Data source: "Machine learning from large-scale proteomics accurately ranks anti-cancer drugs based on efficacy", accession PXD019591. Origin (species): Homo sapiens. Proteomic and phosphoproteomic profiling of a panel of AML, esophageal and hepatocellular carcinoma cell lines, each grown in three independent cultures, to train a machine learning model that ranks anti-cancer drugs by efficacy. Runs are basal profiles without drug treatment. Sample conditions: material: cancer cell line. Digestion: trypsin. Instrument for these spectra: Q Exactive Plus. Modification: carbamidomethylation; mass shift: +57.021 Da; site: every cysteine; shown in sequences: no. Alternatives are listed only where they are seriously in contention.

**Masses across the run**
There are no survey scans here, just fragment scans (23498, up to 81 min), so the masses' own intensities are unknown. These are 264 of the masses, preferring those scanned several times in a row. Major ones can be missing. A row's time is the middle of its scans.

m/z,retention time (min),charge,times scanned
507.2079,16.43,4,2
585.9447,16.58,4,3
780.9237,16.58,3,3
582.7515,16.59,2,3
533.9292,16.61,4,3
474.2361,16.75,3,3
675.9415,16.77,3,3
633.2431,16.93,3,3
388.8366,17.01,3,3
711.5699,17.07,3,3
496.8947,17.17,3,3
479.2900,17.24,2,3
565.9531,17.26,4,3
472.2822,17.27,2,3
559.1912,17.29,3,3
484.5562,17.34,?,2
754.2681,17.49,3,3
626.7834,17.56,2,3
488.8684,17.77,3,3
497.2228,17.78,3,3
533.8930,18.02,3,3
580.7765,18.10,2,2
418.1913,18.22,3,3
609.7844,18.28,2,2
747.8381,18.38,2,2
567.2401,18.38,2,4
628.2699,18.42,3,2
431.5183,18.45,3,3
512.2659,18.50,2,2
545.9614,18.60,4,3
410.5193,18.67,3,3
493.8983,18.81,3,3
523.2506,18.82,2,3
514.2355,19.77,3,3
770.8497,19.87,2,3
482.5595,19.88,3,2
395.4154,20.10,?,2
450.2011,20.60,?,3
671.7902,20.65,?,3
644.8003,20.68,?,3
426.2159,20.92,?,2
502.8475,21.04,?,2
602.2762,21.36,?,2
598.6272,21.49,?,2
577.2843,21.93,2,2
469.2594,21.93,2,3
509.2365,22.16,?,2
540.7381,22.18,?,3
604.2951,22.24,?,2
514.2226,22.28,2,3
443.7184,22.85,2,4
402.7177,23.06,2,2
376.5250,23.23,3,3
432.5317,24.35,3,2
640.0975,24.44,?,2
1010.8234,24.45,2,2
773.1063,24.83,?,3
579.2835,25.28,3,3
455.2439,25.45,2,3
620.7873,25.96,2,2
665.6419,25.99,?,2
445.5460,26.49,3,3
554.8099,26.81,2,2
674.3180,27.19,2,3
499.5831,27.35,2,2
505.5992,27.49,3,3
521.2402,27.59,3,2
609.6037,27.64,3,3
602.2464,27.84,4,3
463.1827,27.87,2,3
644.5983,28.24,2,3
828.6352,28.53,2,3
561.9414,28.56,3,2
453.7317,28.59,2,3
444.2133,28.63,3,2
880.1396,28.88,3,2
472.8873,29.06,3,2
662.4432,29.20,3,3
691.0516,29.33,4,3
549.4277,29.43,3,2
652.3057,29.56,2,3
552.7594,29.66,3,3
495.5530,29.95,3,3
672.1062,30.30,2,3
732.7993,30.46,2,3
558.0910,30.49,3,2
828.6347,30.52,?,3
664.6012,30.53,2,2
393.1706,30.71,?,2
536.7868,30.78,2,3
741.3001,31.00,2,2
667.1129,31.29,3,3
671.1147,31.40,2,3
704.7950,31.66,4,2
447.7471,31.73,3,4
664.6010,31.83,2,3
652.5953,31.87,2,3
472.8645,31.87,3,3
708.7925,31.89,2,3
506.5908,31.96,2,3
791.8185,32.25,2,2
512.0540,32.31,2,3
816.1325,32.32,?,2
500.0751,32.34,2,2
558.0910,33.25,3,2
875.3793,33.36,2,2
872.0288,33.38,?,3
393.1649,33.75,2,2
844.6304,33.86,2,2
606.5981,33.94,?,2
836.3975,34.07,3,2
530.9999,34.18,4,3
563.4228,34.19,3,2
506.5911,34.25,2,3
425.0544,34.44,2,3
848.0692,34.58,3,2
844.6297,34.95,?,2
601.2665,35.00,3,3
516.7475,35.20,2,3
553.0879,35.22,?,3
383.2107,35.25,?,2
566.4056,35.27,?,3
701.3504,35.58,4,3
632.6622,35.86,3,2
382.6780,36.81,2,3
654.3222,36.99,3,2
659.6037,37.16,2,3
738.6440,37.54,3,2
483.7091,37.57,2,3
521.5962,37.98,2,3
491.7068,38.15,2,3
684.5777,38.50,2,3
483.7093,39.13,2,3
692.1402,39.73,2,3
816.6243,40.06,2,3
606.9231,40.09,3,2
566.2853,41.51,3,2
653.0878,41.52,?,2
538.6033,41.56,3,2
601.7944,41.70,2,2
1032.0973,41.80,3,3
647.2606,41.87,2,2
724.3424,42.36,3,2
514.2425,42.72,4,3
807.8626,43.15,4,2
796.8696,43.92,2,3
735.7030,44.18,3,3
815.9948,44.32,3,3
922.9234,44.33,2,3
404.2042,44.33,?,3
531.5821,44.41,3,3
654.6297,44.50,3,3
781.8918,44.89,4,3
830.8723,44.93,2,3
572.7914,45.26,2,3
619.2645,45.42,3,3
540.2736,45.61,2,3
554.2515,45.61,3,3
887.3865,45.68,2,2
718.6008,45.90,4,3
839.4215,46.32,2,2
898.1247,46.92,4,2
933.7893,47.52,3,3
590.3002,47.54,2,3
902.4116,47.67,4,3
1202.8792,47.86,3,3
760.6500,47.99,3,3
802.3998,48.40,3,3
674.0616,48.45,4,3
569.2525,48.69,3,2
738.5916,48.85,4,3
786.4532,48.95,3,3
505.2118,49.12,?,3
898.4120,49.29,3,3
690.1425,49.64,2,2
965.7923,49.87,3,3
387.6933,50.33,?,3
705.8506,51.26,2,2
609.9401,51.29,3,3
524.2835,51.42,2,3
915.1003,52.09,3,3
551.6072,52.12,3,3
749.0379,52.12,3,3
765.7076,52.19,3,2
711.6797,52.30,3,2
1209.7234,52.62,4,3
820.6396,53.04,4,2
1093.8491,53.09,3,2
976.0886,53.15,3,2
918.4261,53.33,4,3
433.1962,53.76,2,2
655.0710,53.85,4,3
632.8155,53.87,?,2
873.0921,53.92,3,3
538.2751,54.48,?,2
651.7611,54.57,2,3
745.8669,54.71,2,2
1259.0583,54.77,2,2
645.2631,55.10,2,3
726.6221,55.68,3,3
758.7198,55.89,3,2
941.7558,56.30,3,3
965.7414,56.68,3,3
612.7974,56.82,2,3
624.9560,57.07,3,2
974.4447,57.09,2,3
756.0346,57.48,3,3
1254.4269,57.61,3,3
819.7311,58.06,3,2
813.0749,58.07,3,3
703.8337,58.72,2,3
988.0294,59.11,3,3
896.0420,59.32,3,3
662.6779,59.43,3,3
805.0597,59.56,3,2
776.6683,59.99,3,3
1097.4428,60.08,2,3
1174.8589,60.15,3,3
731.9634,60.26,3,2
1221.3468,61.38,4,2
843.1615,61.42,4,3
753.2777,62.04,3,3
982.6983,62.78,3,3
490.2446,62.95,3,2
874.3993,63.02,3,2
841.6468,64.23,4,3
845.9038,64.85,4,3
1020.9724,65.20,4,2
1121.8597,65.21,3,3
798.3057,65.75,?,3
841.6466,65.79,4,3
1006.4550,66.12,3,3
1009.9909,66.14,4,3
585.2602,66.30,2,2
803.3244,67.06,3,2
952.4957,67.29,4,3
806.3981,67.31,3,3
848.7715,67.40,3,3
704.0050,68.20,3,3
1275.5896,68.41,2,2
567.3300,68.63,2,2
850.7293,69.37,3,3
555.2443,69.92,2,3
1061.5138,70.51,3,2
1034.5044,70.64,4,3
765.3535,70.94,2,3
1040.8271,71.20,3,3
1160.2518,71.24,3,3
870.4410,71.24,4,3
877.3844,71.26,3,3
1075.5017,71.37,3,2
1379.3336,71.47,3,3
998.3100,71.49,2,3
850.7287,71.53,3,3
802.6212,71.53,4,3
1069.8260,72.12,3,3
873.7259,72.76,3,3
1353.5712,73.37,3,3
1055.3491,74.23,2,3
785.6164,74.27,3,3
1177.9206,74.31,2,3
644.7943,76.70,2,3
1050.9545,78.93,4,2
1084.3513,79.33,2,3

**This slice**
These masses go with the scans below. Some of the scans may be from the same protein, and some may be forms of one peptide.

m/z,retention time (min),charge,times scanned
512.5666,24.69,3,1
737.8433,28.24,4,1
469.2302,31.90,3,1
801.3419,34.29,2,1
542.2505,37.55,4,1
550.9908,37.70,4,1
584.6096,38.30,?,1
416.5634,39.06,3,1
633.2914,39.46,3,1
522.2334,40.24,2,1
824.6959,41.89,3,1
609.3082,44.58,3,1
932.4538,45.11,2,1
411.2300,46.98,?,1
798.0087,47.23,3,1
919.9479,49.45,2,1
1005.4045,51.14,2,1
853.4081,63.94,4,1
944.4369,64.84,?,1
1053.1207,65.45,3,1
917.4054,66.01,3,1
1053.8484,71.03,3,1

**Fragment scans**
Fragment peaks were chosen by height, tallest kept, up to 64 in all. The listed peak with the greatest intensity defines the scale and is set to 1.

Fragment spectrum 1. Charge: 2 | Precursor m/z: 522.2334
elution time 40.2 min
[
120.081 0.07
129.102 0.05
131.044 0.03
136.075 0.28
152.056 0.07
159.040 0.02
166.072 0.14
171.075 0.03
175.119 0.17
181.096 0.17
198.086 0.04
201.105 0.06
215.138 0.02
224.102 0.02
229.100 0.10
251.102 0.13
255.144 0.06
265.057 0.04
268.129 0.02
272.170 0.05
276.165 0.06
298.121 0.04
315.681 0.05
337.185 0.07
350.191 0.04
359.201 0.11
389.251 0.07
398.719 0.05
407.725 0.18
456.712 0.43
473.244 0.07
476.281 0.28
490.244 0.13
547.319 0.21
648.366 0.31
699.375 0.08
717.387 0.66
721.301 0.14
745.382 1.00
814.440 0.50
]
Fragment ions:
y1	175.119
y2	276.165
y3	389.251
y4	476.281
y5	547.319
y6	648.366
y8++	456.712
b2	229.100
y6-H2O++	315.681
y7-H3PO4	717.387
y7-H3PO4++	359.201
y8-H3PO4	814.440
y8-H3PO4++	407.725
b3-H3PO4	298.121
a2	201.105
p-H3PO4++	473.244
internal-LT	215.138
internal-PS[+79.9663]	265.057
Top hit: MPS[+79.9663]TASLTR, probability 0.98

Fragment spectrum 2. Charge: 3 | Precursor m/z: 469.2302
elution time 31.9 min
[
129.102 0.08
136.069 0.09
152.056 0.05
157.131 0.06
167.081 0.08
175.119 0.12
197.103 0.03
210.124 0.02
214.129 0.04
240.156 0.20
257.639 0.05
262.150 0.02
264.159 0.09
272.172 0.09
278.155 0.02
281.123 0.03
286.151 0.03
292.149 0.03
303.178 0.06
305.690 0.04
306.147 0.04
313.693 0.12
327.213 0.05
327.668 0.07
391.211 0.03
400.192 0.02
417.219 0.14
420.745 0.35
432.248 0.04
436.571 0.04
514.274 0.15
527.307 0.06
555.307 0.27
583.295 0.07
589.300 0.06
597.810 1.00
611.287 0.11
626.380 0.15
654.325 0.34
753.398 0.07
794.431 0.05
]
Fragment ions:
y1	175.119
y2	303.178
y3	417.219
y4	514.274
y4++	257.639
b3	327.213
b5	555.307
b5++	278.155
y2-NH3	286.151
y3-NH3	400.192
y5-H3PO4	583.295
y5-H3PO4++	292.149
y6-H3PO4	654.325
y6-H3PO4++	327.668
y7-H3PO4	753.398
y11-H3PO4++	597.810
b8-H3PO4	794.431
a5	527.307
p-H3PO4+++	436.571
internal-GR	214.129
Top hit: IGRPMVAS[+79.9663]PNQR, probability 0.99

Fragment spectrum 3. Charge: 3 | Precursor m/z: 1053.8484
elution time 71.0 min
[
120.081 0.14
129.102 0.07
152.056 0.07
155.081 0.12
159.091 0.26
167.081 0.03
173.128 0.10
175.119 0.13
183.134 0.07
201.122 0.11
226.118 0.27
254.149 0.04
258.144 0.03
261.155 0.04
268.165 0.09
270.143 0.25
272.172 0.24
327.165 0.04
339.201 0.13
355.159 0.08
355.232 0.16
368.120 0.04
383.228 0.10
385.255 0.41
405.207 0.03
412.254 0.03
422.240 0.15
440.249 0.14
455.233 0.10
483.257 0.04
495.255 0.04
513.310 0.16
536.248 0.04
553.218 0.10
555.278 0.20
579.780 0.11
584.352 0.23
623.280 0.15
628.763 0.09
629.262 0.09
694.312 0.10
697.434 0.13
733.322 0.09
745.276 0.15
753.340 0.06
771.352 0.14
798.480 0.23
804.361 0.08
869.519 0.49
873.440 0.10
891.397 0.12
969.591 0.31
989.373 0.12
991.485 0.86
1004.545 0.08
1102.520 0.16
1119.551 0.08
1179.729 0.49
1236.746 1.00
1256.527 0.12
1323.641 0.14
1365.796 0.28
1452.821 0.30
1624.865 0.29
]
Fragment ions:
y2	261.155
y5	536.248
y6	623.280
y7	694.312
y10	991.485
y11	1119.551
y13	1323.641
b2	201.122
y1-H2O	129.102
y11-NH3	1102.520
b3-H2O	254.149
a2	173.128
imm F	120.081
Top hit: ISAVFS[+79.9663]VSGSPLAPQLTTGFQPSLASSGMNK, probability 0.35; ISAVFSVSGS[+79.9663]PLAPQLTTGFQPSLASSGMNK, probability 0.25; ISAVFSVS[+79.9663]GSPLAPQLTTGFQPSLASSGMNK, probability 0.15; ISAVFSVSGSPLAPQLT[+79.9663]TGFQPSLASSGMNK, probability 0.10; none of these, probability 0.15

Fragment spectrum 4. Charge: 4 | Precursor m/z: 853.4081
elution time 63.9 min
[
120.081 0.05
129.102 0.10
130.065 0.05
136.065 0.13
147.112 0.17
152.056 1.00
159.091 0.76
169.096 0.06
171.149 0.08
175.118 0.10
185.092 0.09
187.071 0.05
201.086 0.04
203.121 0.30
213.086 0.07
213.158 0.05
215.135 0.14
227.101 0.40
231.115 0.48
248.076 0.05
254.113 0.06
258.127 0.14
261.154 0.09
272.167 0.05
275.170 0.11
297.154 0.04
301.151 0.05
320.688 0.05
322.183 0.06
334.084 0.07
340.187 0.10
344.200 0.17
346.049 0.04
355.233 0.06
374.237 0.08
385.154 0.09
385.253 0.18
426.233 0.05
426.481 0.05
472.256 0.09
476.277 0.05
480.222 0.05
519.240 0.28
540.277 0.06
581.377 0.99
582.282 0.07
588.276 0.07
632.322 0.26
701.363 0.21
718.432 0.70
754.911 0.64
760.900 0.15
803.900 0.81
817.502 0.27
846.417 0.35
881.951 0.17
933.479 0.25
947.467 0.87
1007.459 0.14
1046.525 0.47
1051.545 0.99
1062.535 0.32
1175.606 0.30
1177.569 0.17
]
Fragment ions:
y1	175.118
y3	385.253
y5	581.377
y6	718.432
y7	817.502
y14++	760.900
y16++	881.951
y19++	1051.545
y19+++	701.363
b3-H3PO4	254.113
b3-H2O	334.084
b4-H3PO4	385.154
internal-PEL	340.187
internal-PSLNQ	540.277
internal-PELNQ	582.282
imm W	159.091
Top hit: S[+79.9663]PSMPSLNQTWPELNQSSEDTAIVHPVPIR, probability 0.35; SPS[+79.9663]MPSLNQTWPELNQSSEDTAIVHPVPIR, probability 0.30; SPSMPS[+79.9663]LNQTWPELNQSSEDTAIVHPVPIR, probability 0.15; SPSMPSLNQT[+79.9663]WPELNQSSEDTAIVHPVPIR, probability 0.05

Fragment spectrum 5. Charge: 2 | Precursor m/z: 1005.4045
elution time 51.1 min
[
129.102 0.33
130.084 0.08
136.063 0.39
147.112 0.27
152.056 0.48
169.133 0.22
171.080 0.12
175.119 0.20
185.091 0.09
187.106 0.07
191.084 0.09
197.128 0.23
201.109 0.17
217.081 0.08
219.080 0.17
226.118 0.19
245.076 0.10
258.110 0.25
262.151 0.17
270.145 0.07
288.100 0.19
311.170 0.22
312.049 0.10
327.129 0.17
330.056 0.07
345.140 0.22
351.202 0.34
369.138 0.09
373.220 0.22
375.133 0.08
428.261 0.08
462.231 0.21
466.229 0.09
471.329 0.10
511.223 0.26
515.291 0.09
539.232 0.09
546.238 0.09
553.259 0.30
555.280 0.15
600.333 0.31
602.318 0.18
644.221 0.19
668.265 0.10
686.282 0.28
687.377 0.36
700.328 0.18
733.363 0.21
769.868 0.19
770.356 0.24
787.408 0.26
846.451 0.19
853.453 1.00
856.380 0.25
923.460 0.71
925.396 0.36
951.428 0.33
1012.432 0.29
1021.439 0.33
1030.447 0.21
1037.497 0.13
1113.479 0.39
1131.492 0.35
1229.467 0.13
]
Fragment ions:
y1	147.112
y3	351.202
y4	466.229
y5	553.259
y6	700.328
y11	1229.467
b2	219.080
y1-H2O	129.102
y1-NH3	130.084
y8-H3PO4	856.380
y10-H3PO4	1030.447
y11-H3PO4	1131.492
b3-H2O	288.100
b4-H2O	375.133
a2	191.084
Top hit: MSSSTSSLTSSS[+79.9663]SFSDGFK, probability 0.40; MSSSTSSLTSSSS[+79.9663]FSDGFK, probability 0.35; MSSSTSSLTSS[+79.9663]SSFSDGFK, probability 0.15; MSSSTSSLTS[+79.9663]SSSFSDGFK, probability 0.10

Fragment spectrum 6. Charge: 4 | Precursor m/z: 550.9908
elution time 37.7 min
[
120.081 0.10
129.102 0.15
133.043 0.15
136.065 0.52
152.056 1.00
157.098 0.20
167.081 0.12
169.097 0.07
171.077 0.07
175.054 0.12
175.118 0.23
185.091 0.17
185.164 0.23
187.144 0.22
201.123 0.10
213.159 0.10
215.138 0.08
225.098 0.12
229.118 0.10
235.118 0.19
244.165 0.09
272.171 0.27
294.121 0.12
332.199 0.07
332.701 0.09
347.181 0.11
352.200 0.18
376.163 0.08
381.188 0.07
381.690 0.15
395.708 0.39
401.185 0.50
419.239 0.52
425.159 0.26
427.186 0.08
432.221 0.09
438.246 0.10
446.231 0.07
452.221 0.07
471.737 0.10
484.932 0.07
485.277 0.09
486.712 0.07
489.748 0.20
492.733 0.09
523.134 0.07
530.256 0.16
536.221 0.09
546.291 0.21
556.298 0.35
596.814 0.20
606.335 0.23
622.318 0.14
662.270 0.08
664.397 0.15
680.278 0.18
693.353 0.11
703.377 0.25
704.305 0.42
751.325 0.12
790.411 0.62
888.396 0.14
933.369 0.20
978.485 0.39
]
Fragment ions:
y1	175.118
y3	419.239
y4	556.298
y5	693.353
y5++	347.181
y6	790.411
y6++	395.708
y7++	446.231
y8	978.485
y8++	489.748
y9++	546.291
y10++	596.814
b2	225.098
b4	523.134
b3-H3PO4	294.121
b7-H3PO4	680.278
b8-H3PO4	751.325
b8-H3PO4++	376.163
imm F	120.081
imm C(cam)	133.043
Top hit: SHS[+79.9663]MPSAACTISTPHHPFR, probability 0.70; S[+79.9663]HSMPSAACTISTPHHPFR, probability 0.20; SHSMPS[+79.9663]AACTISTPHHPFR, probability 0.05

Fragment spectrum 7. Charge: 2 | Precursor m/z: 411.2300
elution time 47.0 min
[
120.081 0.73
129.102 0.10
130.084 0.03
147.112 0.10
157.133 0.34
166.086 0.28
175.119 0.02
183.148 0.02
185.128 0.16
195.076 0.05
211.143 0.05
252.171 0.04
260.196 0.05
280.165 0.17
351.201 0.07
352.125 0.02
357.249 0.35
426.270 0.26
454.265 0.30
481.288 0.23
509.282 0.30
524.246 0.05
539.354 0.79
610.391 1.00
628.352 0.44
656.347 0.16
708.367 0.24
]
Fragment ions:
y1	147.112
y2	260.196
y3	357.249
y4	524.246
y6	708.367
b2	185.128
y1-H2O	129.102
y1-NH3	130.084
y4-H3PO4	426.270
y5-H3PO4	539.354
y6-H3PO4	610.391
a2	157.133
internal-PL-CO	183.148
internal-PL	211.143
internal-AIS[+79.9663]	352.125
Top hit: IAIS[+79.9663]PLK, probability 0.99

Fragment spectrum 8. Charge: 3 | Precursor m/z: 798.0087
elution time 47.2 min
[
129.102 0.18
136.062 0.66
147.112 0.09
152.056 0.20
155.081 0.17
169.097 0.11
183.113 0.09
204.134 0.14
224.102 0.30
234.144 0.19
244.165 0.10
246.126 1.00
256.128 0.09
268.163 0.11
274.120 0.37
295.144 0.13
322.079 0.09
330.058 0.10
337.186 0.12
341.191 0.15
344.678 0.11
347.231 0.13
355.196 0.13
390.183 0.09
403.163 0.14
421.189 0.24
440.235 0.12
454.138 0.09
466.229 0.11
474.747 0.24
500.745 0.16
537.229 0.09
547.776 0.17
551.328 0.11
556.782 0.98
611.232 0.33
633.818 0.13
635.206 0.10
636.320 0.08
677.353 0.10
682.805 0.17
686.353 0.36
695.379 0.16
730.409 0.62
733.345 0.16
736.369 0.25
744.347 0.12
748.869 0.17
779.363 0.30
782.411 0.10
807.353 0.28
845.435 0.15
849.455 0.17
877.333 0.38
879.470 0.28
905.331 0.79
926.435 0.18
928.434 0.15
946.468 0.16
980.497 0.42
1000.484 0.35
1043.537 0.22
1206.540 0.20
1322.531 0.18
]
Fragment ions:
y1	147.112
y2	204.134
y3	341.191
y5	551.328
y7	695.379
y8	782.411
y9	879.470
y9++	440.235
y15++	744.347
b8	905.331
y1-H2O	129.102
y10-H3PO4++	474.747
b6-H3PO4	611.232
b8-H3PO4	807.353
a8	877.333
internal-PGL	268.163
internal-PGLS	355.196
Top hit: [-17.0265]-QGGRCS[+79.9663]PVPGLSSS[+79.9663]PSGSPLHGK, probability 0.80; [-17.0265]-QGGRCS[+79.9663]PVPGLS[+79.9663]SSPSGSPLHGK, probability 0.05; none of these, probability 0.15

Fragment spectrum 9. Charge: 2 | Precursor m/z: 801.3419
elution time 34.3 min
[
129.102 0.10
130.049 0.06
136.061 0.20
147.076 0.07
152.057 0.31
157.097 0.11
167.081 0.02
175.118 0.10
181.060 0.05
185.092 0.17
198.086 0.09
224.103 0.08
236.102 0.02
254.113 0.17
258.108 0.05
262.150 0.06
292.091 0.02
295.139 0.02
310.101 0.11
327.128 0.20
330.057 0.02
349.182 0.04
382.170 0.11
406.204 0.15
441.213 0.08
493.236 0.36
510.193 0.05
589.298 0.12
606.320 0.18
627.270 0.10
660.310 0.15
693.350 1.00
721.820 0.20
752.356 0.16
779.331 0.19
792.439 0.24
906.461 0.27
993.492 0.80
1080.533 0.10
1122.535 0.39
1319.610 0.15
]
Fragment ions:
y1	175.118
y2	262.150
y3	349.182
y4	406.204
y5	493.236
y6	606.320
y7	693.350
y9	906.461
y10	993.492
y11	1122.535
b2	185.092
y6-NH3	589.298
y13-H3PO4	1319.610
y13-H3PO4++	660.310
b2-H2O	167.081
b3-H3PO4	254.113
b4-H3PO4	382.170
a2	157.097
p-H3PO4++	752.356
internal-QE	258.108
Top hit: SPS[+79.9663]QESNVSLSGSSR, probability 0.98

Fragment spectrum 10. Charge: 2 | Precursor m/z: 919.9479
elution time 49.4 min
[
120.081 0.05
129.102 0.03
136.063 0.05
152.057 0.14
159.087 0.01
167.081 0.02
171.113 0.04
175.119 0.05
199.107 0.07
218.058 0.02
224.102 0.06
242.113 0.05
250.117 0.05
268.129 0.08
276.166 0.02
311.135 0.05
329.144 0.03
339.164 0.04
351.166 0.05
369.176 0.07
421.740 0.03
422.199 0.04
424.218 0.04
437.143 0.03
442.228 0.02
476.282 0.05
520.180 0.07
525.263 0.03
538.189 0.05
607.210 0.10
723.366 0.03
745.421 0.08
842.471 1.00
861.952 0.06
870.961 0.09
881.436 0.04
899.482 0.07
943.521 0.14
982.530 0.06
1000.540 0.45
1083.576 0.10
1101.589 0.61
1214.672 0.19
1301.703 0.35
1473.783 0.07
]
Fragment ions:
y1	175.119
y2	276.166
y4	476.282
y7	745.421
y8	842.471
y9	943.521
y10	1000.540
y11	1101.589
y12	1214.672
y13	1301.703
y15	1473.783
b2	199.107
b5	538.189
y10-H2O	982.530
y11-H2O	1083.576
b3-H3PO4	268.129
b4-H3PO4	369.176
b5-H2O	520.180
b6-H2O	607.210
a2	171.113
p-H3PO4++	870.961
internal-PS[+79.9663]TA	437.143
Top hit: TPS[+79.9663]TASLTGTPPTASLTR, probability 0.90; T[+79.9663]PSTASLTGTPPTASLTR, probability 0.05

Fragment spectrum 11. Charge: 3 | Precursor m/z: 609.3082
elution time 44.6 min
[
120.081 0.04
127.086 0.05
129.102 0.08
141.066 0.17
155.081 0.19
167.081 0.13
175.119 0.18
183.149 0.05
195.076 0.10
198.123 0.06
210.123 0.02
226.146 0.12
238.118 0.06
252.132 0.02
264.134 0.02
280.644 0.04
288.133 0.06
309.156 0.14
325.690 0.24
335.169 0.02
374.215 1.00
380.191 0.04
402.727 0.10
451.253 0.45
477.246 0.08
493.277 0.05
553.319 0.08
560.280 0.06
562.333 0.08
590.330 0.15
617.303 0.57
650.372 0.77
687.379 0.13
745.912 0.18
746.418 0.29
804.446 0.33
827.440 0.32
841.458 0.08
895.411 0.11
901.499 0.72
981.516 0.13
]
Fragment ions:
y1	175.119
y5	553.319
y6	650.372
y6++	325.690
y7++	374.215
y8	804.446
y8++	402.727
y9	901.499
y9++	451.253
y15++	745.912
b2-H3PO4	141.066
b3-H3PO4	238.118
b4-H3PO4	335.169
b6-H3PO4	560.280
b7-H3PO4	617.303
b9-H3PO4	827.440
b11-H3PO4	981.516
internal-GP-CO	127.086
internal-GP	155.081
internal-PGP	252.132
internal-GPPG	309.156
internal-PPQG	380.191
internal-PPPQG	477.246
internal-PQGPL	493.277
internal-PPQGPL	590.330
y15++ isotope	746.418
Top hit: AS[+79.9663]PPPQGPLPGPPGALHR, probability 0.99

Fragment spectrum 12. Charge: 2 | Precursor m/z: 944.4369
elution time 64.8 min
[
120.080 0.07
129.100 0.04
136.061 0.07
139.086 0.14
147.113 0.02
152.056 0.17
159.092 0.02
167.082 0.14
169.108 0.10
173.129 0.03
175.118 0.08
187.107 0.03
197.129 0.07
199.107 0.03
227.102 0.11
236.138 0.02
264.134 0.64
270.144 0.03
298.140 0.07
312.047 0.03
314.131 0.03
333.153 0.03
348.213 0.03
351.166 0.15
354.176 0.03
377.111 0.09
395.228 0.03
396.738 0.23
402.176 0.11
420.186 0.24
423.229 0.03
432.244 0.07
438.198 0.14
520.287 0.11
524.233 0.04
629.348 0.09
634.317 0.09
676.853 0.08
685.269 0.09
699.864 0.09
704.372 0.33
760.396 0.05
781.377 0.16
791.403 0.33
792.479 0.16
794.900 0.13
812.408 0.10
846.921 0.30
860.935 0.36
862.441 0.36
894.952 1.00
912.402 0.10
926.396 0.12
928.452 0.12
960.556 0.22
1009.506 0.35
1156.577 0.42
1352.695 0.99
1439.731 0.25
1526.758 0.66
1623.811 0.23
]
Fragment ions:
y1	175.118
y3	423.229
y4	520.287
y6	704.372
y7	791.403
y8	862.441
y9	1009.506
y10	1156.577
y12	1352.695
y12++	676.853
y13	1439.731
y14	1526.758
y15	1623.811
y15++	812.408
y16++	860.935
b2-H3PO4	167.082
b3-H3PO4	264.134
b4-H3PO4	351.166
b5-H3PO4	438.198
b7-H3PO4	634.317
b9-H3PO4	928.452
internal-PV	197.129
internal-PT	199.107
imm F	120.080
Top hit: S[+79.9663]PPSSPVFFASPSPTFR, probability 0.99

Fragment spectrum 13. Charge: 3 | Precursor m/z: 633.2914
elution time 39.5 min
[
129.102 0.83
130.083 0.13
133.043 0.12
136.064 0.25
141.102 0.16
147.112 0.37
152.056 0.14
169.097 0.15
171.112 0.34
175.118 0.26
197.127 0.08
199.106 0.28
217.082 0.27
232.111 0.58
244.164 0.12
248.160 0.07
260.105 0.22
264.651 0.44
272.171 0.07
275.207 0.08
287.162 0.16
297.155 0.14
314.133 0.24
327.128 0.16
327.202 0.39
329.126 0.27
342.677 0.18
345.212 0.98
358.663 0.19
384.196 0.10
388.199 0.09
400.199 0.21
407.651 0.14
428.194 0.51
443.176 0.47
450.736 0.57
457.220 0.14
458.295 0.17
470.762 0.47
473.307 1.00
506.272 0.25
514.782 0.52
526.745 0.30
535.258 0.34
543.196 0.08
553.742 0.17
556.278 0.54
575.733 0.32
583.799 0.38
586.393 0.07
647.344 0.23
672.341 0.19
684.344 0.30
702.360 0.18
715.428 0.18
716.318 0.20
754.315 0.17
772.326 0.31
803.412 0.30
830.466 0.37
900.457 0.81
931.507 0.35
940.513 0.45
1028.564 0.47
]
Fragment ions:
y1	147.112
y2	275.207
y4	473.307
y5	586.393
y6	715.428
y7	830.466
y8	931.507
y9	1028.564
y9++	514.782
b2	260.105
y1-H2O	129.102
y9-NH3++	506.272
b3-H3PO4	329.126
b4-H3PO4	428.194
b7-H3PO4	772.326
a1	133.043
a2	232.111
internal-TDP	314.133
internal-PTK	327.202
internal-PTDE	443.176
Top hit: CVS[+79.9663]VQTDPTDEIPTKK, probability 0.90; CVSVQT[+79.9663]DPTDEIPTKK, probability 0.05

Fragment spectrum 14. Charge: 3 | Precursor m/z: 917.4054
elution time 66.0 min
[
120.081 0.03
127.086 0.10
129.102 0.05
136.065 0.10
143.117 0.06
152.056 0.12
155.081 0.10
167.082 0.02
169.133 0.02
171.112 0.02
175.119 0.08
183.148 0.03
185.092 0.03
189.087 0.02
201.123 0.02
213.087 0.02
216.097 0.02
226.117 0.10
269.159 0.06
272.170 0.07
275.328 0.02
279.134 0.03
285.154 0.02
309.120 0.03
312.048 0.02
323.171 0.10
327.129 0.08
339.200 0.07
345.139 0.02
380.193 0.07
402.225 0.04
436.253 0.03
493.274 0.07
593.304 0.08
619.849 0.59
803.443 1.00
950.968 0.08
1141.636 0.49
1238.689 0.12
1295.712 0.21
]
Fragment ions:
y1	175.119
y5	593.304
y7	803.443
y7++	402.225
y10	1141.636
y11	1238.689
y11++	619.849
y12	1295.712
b3	345.139
b3-H2O	327.129
a2	189.087
internal-GP-CO	127.086
internal-GP	155.081
internal-PS-H2O	167.082
internal-PS	185.092
internal-SL	201.123
internal-SQ	216.097
internal-PQ	226.117
internal-PPQ	323.171
internal-PQL	339.200
internal-GPPQ	380.193
internal-PPQL	436.253
Top hit: ESQMT[+79.9663]PSHGGS[+79.9663]PVGPPQLPIMSSLR, probability 0.70; ESQMTPS[+79.9663]HGGS[+79.9663]PVGPPQLPIMSSLR, probability 0.10; ESQMT[+79.9663]PS[+79.9663]HGGSPVGPPQLPIMSSLR, probability 0.05; none of these, probability 0.15

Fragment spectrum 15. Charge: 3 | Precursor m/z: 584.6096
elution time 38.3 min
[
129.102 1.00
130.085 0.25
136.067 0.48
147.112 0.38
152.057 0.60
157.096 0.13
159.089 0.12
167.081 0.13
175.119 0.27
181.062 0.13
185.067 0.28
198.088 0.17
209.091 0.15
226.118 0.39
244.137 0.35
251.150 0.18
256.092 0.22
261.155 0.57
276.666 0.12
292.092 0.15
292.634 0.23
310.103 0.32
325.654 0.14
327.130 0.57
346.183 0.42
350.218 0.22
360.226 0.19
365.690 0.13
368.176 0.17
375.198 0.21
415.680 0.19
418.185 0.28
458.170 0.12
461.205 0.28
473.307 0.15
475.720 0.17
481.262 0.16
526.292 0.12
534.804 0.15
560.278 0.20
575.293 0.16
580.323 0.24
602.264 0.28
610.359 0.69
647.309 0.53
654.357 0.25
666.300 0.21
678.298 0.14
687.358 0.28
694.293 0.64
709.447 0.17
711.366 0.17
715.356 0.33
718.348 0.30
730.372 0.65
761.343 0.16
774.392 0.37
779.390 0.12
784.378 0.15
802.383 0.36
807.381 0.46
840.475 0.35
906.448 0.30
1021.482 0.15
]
Fragment ions:
y1	147.112
y2	261.155
y3	375.198
y8++	475.720
b3	418.185
b5	602.264
b6	715.356
b7	802.383
y1-H2O	129.102
y1-NH3	130.085
y6-H3PO4	654.357
b5-H2O++	292.634
b7-H2O	784.378
a6	687.358
a7	774.392
Top hit: RTCPSLSPTS[+79.9663]PLNNK, probability 0.95

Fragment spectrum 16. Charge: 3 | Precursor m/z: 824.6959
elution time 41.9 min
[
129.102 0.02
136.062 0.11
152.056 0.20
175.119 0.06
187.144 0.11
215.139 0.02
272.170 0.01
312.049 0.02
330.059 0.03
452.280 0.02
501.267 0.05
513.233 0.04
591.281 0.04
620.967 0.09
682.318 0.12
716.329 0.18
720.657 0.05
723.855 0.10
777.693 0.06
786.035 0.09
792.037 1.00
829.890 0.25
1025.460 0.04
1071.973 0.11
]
Fragment ions:
y1	175.119
y5	716.329
y8	1025.460
y8++	513.233
y12++	723.855
b2	215.139
b10-H3PO4++	591.281
b15-H3PO4++	829.890
a2	187.144
p-H3PO4+++	792.037
Top hit: TLDS[+79.9663]DEERPRPAPPDWSHMR, probability 0.90

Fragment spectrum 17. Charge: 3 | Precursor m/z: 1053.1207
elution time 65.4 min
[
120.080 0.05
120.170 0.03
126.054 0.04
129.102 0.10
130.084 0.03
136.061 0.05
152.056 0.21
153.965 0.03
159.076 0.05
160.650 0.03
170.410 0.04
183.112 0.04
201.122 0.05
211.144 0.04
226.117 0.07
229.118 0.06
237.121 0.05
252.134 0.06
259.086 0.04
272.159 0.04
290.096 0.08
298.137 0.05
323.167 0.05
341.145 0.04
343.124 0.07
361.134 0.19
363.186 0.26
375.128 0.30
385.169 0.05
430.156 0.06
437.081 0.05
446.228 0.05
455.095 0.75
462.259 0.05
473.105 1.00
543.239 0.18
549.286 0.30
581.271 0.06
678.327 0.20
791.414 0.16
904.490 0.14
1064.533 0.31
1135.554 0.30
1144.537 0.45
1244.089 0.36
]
Fragment ions:
y3	363.186
y4	462.259
y5	549.286
y6	678.327
y7	791.414
y8	904.490
y9	1064.533
y10	1135.554
b2	159.076
b4	361.134
y1-H2O	129.102
b4-H2O	343.124
b6-H3PO4	543.239
internal-IAS	272.159
internal-SSD	290.096
Top hit: ASSDLS[+79.9663]IASSEEDKLS[+79.9663]QNACILESVSEK, probability 0.25; ASSDLSIAS[+79.9663]SEEDKLS[+79.9663]QNACILESVSEK, probability 0.20; ASSDLSIASS[+79.9663]EEDKLS[+79.9663]QNACILESVSEK, probability 0.15; ASSDLS[+79.9663]IAS[+79.9663]SEEDKLSQNACILESVSEK, probability 0.10; none of these, probability 0.30

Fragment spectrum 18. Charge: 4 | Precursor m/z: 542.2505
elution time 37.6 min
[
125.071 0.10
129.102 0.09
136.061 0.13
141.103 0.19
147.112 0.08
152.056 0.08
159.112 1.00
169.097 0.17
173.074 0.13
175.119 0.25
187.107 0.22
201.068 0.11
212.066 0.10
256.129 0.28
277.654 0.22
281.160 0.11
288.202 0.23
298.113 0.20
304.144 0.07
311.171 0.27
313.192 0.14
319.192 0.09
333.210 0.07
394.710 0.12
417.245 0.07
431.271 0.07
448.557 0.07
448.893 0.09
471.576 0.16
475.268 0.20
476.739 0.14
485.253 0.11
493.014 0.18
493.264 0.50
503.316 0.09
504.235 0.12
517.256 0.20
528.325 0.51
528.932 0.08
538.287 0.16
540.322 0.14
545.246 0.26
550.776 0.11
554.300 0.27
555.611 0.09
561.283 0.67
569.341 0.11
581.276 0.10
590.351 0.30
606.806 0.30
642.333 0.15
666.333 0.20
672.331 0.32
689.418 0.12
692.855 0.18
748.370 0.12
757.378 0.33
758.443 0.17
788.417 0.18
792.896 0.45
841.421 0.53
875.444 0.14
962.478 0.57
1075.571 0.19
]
Fragment ions:
y1	175.119
y2	288.202
y3	417.245
y4	554.300
y4++	277.654
y6	788.417
y6++	394.710
y7	875.444
y8	962.478
y9	1075.571
y9++	538.287
y11++	642.333
y12++	692.855
y13++	757.378
y14++	792.896
y14+++	528.932
y15++	841.421
y15+++	561.283
b2	187.107
y13-H2O++	748.370
b2-H2O	169.097
b3-H3PO4	256.129
a2	159.112
Top hit: SVS[+79.9663]MPAETAHISSPHHELR, probability 0.70; S[+79.9663]VSMPAETAHISSPHHELR, probability 0.30

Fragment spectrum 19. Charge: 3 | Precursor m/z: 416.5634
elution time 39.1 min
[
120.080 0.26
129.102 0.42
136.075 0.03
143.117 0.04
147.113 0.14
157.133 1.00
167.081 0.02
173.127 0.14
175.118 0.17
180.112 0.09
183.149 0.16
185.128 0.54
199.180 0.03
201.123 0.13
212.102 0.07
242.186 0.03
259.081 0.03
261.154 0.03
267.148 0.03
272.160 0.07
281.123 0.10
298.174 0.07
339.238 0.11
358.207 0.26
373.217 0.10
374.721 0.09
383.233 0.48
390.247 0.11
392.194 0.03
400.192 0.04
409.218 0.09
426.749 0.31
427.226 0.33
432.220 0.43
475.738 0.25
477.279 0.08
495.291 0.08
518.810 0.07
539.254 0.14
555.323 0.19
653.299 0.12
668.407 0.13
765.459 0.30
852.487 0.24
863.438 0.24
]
Fragment ions:
y1	147.113
y2	261.154
y3	358.207
y5	653.299
y7	863.438
y7++	432.220
y8++	475.738
b2	185.128
y1-H2O	129.102
y4-H3PO4	427.226
y5-H3PO4	555.323
y6-H3PO4	668.407
y7-H3PO4	765.459
y7-H3PO4++	383.233
y8-H3PO4	852.487
y8-H3PO4++	426.749
y10-H3PO4++	518.810
a2	157.133
internal-IS-CO	173.127
internal-IS	201.123
internal-PN	212.102
internal-LK	242.186
internal-AIS	272.160
internal-ISP	298.174
internal-PLK	339.238
Top hit: IAISPLKS[+79.9663]PNK, probability 0.99

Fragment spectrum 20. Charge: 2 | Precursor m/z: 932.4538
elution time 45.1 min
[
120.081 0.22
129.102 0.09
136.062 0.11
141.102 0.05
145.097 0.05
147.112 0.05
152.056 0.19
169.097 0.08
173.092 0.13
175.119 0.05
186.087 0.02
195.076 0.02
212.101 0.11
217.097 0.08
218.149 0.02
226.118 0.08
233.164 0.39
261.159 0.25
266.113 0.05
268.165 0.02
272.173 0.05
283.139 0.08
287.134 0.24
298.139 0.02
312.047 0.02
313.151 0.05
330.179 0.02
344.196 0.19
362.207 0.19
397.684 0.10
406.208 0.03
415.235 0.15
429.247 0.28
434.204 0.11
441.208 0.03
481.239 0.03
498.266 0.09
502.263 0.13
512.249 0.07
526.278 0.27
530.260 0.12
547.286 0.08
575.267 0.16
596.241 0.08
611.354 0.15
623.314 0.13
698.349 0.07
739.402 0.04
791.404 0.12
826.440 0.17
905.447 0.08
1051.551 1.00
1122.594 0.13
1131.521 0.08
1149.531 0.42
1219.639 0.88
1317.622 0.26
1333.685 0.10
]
Fragment ions:
y1	147.112
y2	218.149
y4	429.247
y5	596.241
y10	1149.531
y10++	575.267
y12	1317.622
b2	261.159
b3	362.207
b5	547.286
y1-H2O	129.102
y5-H3PO4	498.266
y6-H3PO4	611.354
y7-H3PO4	739.402
y8-H3PO4	826.440
y10-H3PO4	1051.551
y10-H2O	1131.521
y10-H3PO4++	526.278
y11-H3PO4	1122.594
y12-H3PO4	1219.639
y13-H3PO4	1333.685
b3-H2O	344.196
b4-H2O	415.235
b5-NH3	530.260
b7-NH3	698.349
a2	233.164
internal-PA-CO	141.102
internal-TA-CO	145.097
internal-PA	169.097
internal-TA	173.092
internal-AN	186.087
internal-NP	212.101
internal-PQ	226.118
internal-ANP	283.139
internal-TAN	287.134
internal-PQS	313.151
internal-PQSQ	441.208
internal-PAPQS	481.239
imm F	120.081
Top hit: FITANPAPQSQLS[+79.9663]PNAK, probability 0.99

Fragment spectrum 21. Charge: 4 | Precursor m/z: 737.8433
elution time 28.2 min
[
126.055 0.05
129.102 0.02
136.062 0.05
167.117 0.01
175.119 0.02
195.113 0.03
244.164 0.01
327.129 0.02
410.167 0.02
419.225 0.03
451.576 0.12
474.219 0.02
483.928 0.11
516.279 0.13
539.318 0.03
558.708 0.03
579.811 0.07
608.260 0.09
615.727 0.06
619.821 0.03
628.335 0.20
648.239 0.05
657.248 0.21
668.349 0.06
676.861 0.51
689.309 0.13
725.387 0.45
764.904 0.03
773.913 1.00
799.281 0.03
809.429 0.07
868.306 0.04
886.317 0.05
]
Fragment ions:
y1	175.119
y10++	579.811
y11++	628.335
y11+++	419.225
y12++	676.861
y12+++	451.576
y13++	725.387
y13+++	483.928
y14++	773.913
y14+++	516.279
y15++	809.429
b10++	558.708
b11++	615.727
y11-NH3++	619.821
y12-NH3++	668.349
y14-H2O++	764.904
b4-H3PO4	474.219
b7-H2O	799.281
b8-H2O	886.317
b12-H2O++	657.248
internal-PP-CO	167.117
internal-PP	195.113
internal-PDN	327.129
Top hit: [-17.0265]-QRS[+79.9663]HSGTSPDNTAPPPPPPRPQPSHSR, probability 0.35; [-17.0265]-QRSHS[+79.9663]GTSPDNTAPPPPPPRPQPSHSR, probability 0.30; [-17.0265]-QRSHSGTS[+79.9663]PDNTAPPPPPPRPQPSHSR, probability 0.20; [-17.0265]-QRSHSGT[+79.9663]SPDNTAPPPPPPRPQPSHSR, probability 0.05

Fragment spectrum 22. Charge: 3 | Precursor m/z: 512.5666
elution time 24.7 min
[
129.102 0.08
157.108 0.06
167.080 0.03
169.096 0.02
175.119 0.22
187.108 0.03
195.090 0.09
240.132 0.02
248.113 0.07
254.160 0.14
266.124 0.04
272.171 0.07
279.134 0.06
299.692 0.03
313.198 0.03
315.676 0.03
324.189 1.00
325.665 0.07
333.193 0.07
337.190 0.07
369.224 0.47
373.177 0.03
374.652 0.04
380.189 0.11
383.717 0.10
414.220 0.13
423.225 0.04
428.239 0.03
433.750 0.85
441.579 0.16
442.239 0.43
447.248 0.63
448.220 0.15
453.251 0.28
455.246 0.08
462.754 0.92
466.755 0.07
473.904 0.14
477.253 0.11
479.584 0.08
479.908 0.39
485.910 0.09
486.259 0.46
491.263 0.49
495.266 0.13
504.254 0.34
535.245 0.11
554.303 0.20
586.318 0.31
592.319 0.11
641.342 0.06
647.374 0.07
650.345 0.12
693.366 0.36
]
Fragment ions:
y1	175.119
y2	272.171
y3	369.224
b2	254.160
b6++	373.177
y1-H2O	157.108
y5-H3PO4	495.266
y7-H3PO4	693.366
b6-H3PO4	647.374
b6-H3PO4++	324.189
b10-H3PO4++	535.245
p-H3PO4+++	479.908
Top hit: RPPRAS[+79.9663]PTGS[+79.9663]PPR, probability 0.98

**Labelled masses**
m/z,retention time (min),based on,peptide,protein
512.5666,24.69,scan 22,RPPRAS[+79.9663]PTGS[+79.9663]PPR,Uncharacterized protein DKFZp434B061 (Q9UF83)
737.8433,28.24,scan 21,[-17.0265]-QRS[+79.9663]HSGTSPDNTAPPPPPPRPQPSHSR (site uncertain),REPS1
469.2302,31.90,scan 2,IGRPMVAS[+79.9663]PNQR,ANKHD1
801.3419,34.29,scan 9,SPS[+79.9663]QESNVSLSGSSR,HIVEP3
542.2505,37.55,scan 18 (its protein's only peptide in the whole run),SVS[+79.9663]MPAETAHISSPHHELR (site uncertain),RHBDF1 (rests on one peptide)
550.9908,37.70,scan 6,SHS[+79.9663]MPSAACTISTPHHPFR (site uncertain),HIVEP3
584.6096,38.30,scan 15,RTCPSLSPTS[+79.9663]PLNNK,PIAS1
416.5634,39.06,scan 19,IAISPLKS[+79.9663]PNK,LIN54
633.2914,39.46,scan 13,CVS[+79.9663]VQTDPTDEIPTKK (site uncertain),SON
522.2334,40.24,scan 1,MPS[+79.9663]TASLTR,Uncharacterized protein DKFZp434B061 (Q9UF83)
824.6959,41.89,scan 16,TLDS[+79.9663]DEERPRPAPPDWSHMR,HIRIP3
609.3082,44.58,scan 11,AS[+79.9663]PPPQGPLPGPPGALHR,OTUD5
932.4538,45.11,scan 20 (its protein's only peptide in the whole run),FITANPAPQSQLS[+79.9663]PNAK,TOB2 (rests on one peptide)
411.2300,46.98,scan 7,IAIS[+79.9663]PLK,LIN54
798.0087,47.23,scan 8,[-17.0265]-QGGRCS[+79.9663]PVPGLSSS[+79.9663]PSGSPLHGK (site uncertain),BCAS3
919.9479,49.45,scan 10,TPS[+79.9663]TASLTGTPPTASLTR (site uncertain),Uncharacterized protein DKFZp434B061 (Q9UF83)
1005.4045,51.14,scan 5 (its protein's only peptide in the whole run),MSSSTSSLTSSS[+79.9663]SFSDGFK (site uncertain),TANC1 (rests on one peptide)
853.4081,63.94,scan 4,S[+79.9663]PSMPSLNQTWPELNQSSEDTAIVHPVPIR (site uncertain),a variant or close relative of REPS1
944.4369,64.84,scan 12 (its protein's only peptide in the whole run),S[+79.9663]PPSSPVFFASPSPTFR,PDE4A (rests on one peptide)
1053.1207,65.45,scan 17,ASSDLS[+79.9663]IASSEEDKLS[+79.9663]QNACILESVSEK (only a guess),"SLK, if the peptide is right"
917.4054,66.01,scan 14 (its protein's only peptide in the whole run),ESQMT[+79.9663]PSHGGS[+79.9663]PVGPPQLPIMSSLR (site uncertain),BRPF1 (rests on one peptide)
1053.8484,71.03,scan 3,ISAVFS[+79.9663]VSGSPLAPQLTTGFQPSLASSGMNK (site uncertain),ZMYM4

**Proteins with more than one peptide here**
- Scans 1, 10 and 22: 3 peptides of Uncharacterized protein DKFZp434B061 (Q9UF83). These scans cover residues 242-254, 492-509 and 537-545 of its 564 residues.
- Scans 4 and 21: 2 peptides of RalBP1-associated Eps domain-containing protein 1 (REPS1, Q96D71) or of its close relatives.
- Scans 6 and 9: 2 peptides of Transcription factor HIVEP3 (HIVEP3, Q5T1R4). These scans cover residues 540-558 and 931-945 of its 2406 residues.
- Scans 7 and 19: 2 peptides of Protein lin-54 homolog (LIN54, Q6MZP7). These scans cover residues 307-317 of its 749 residues.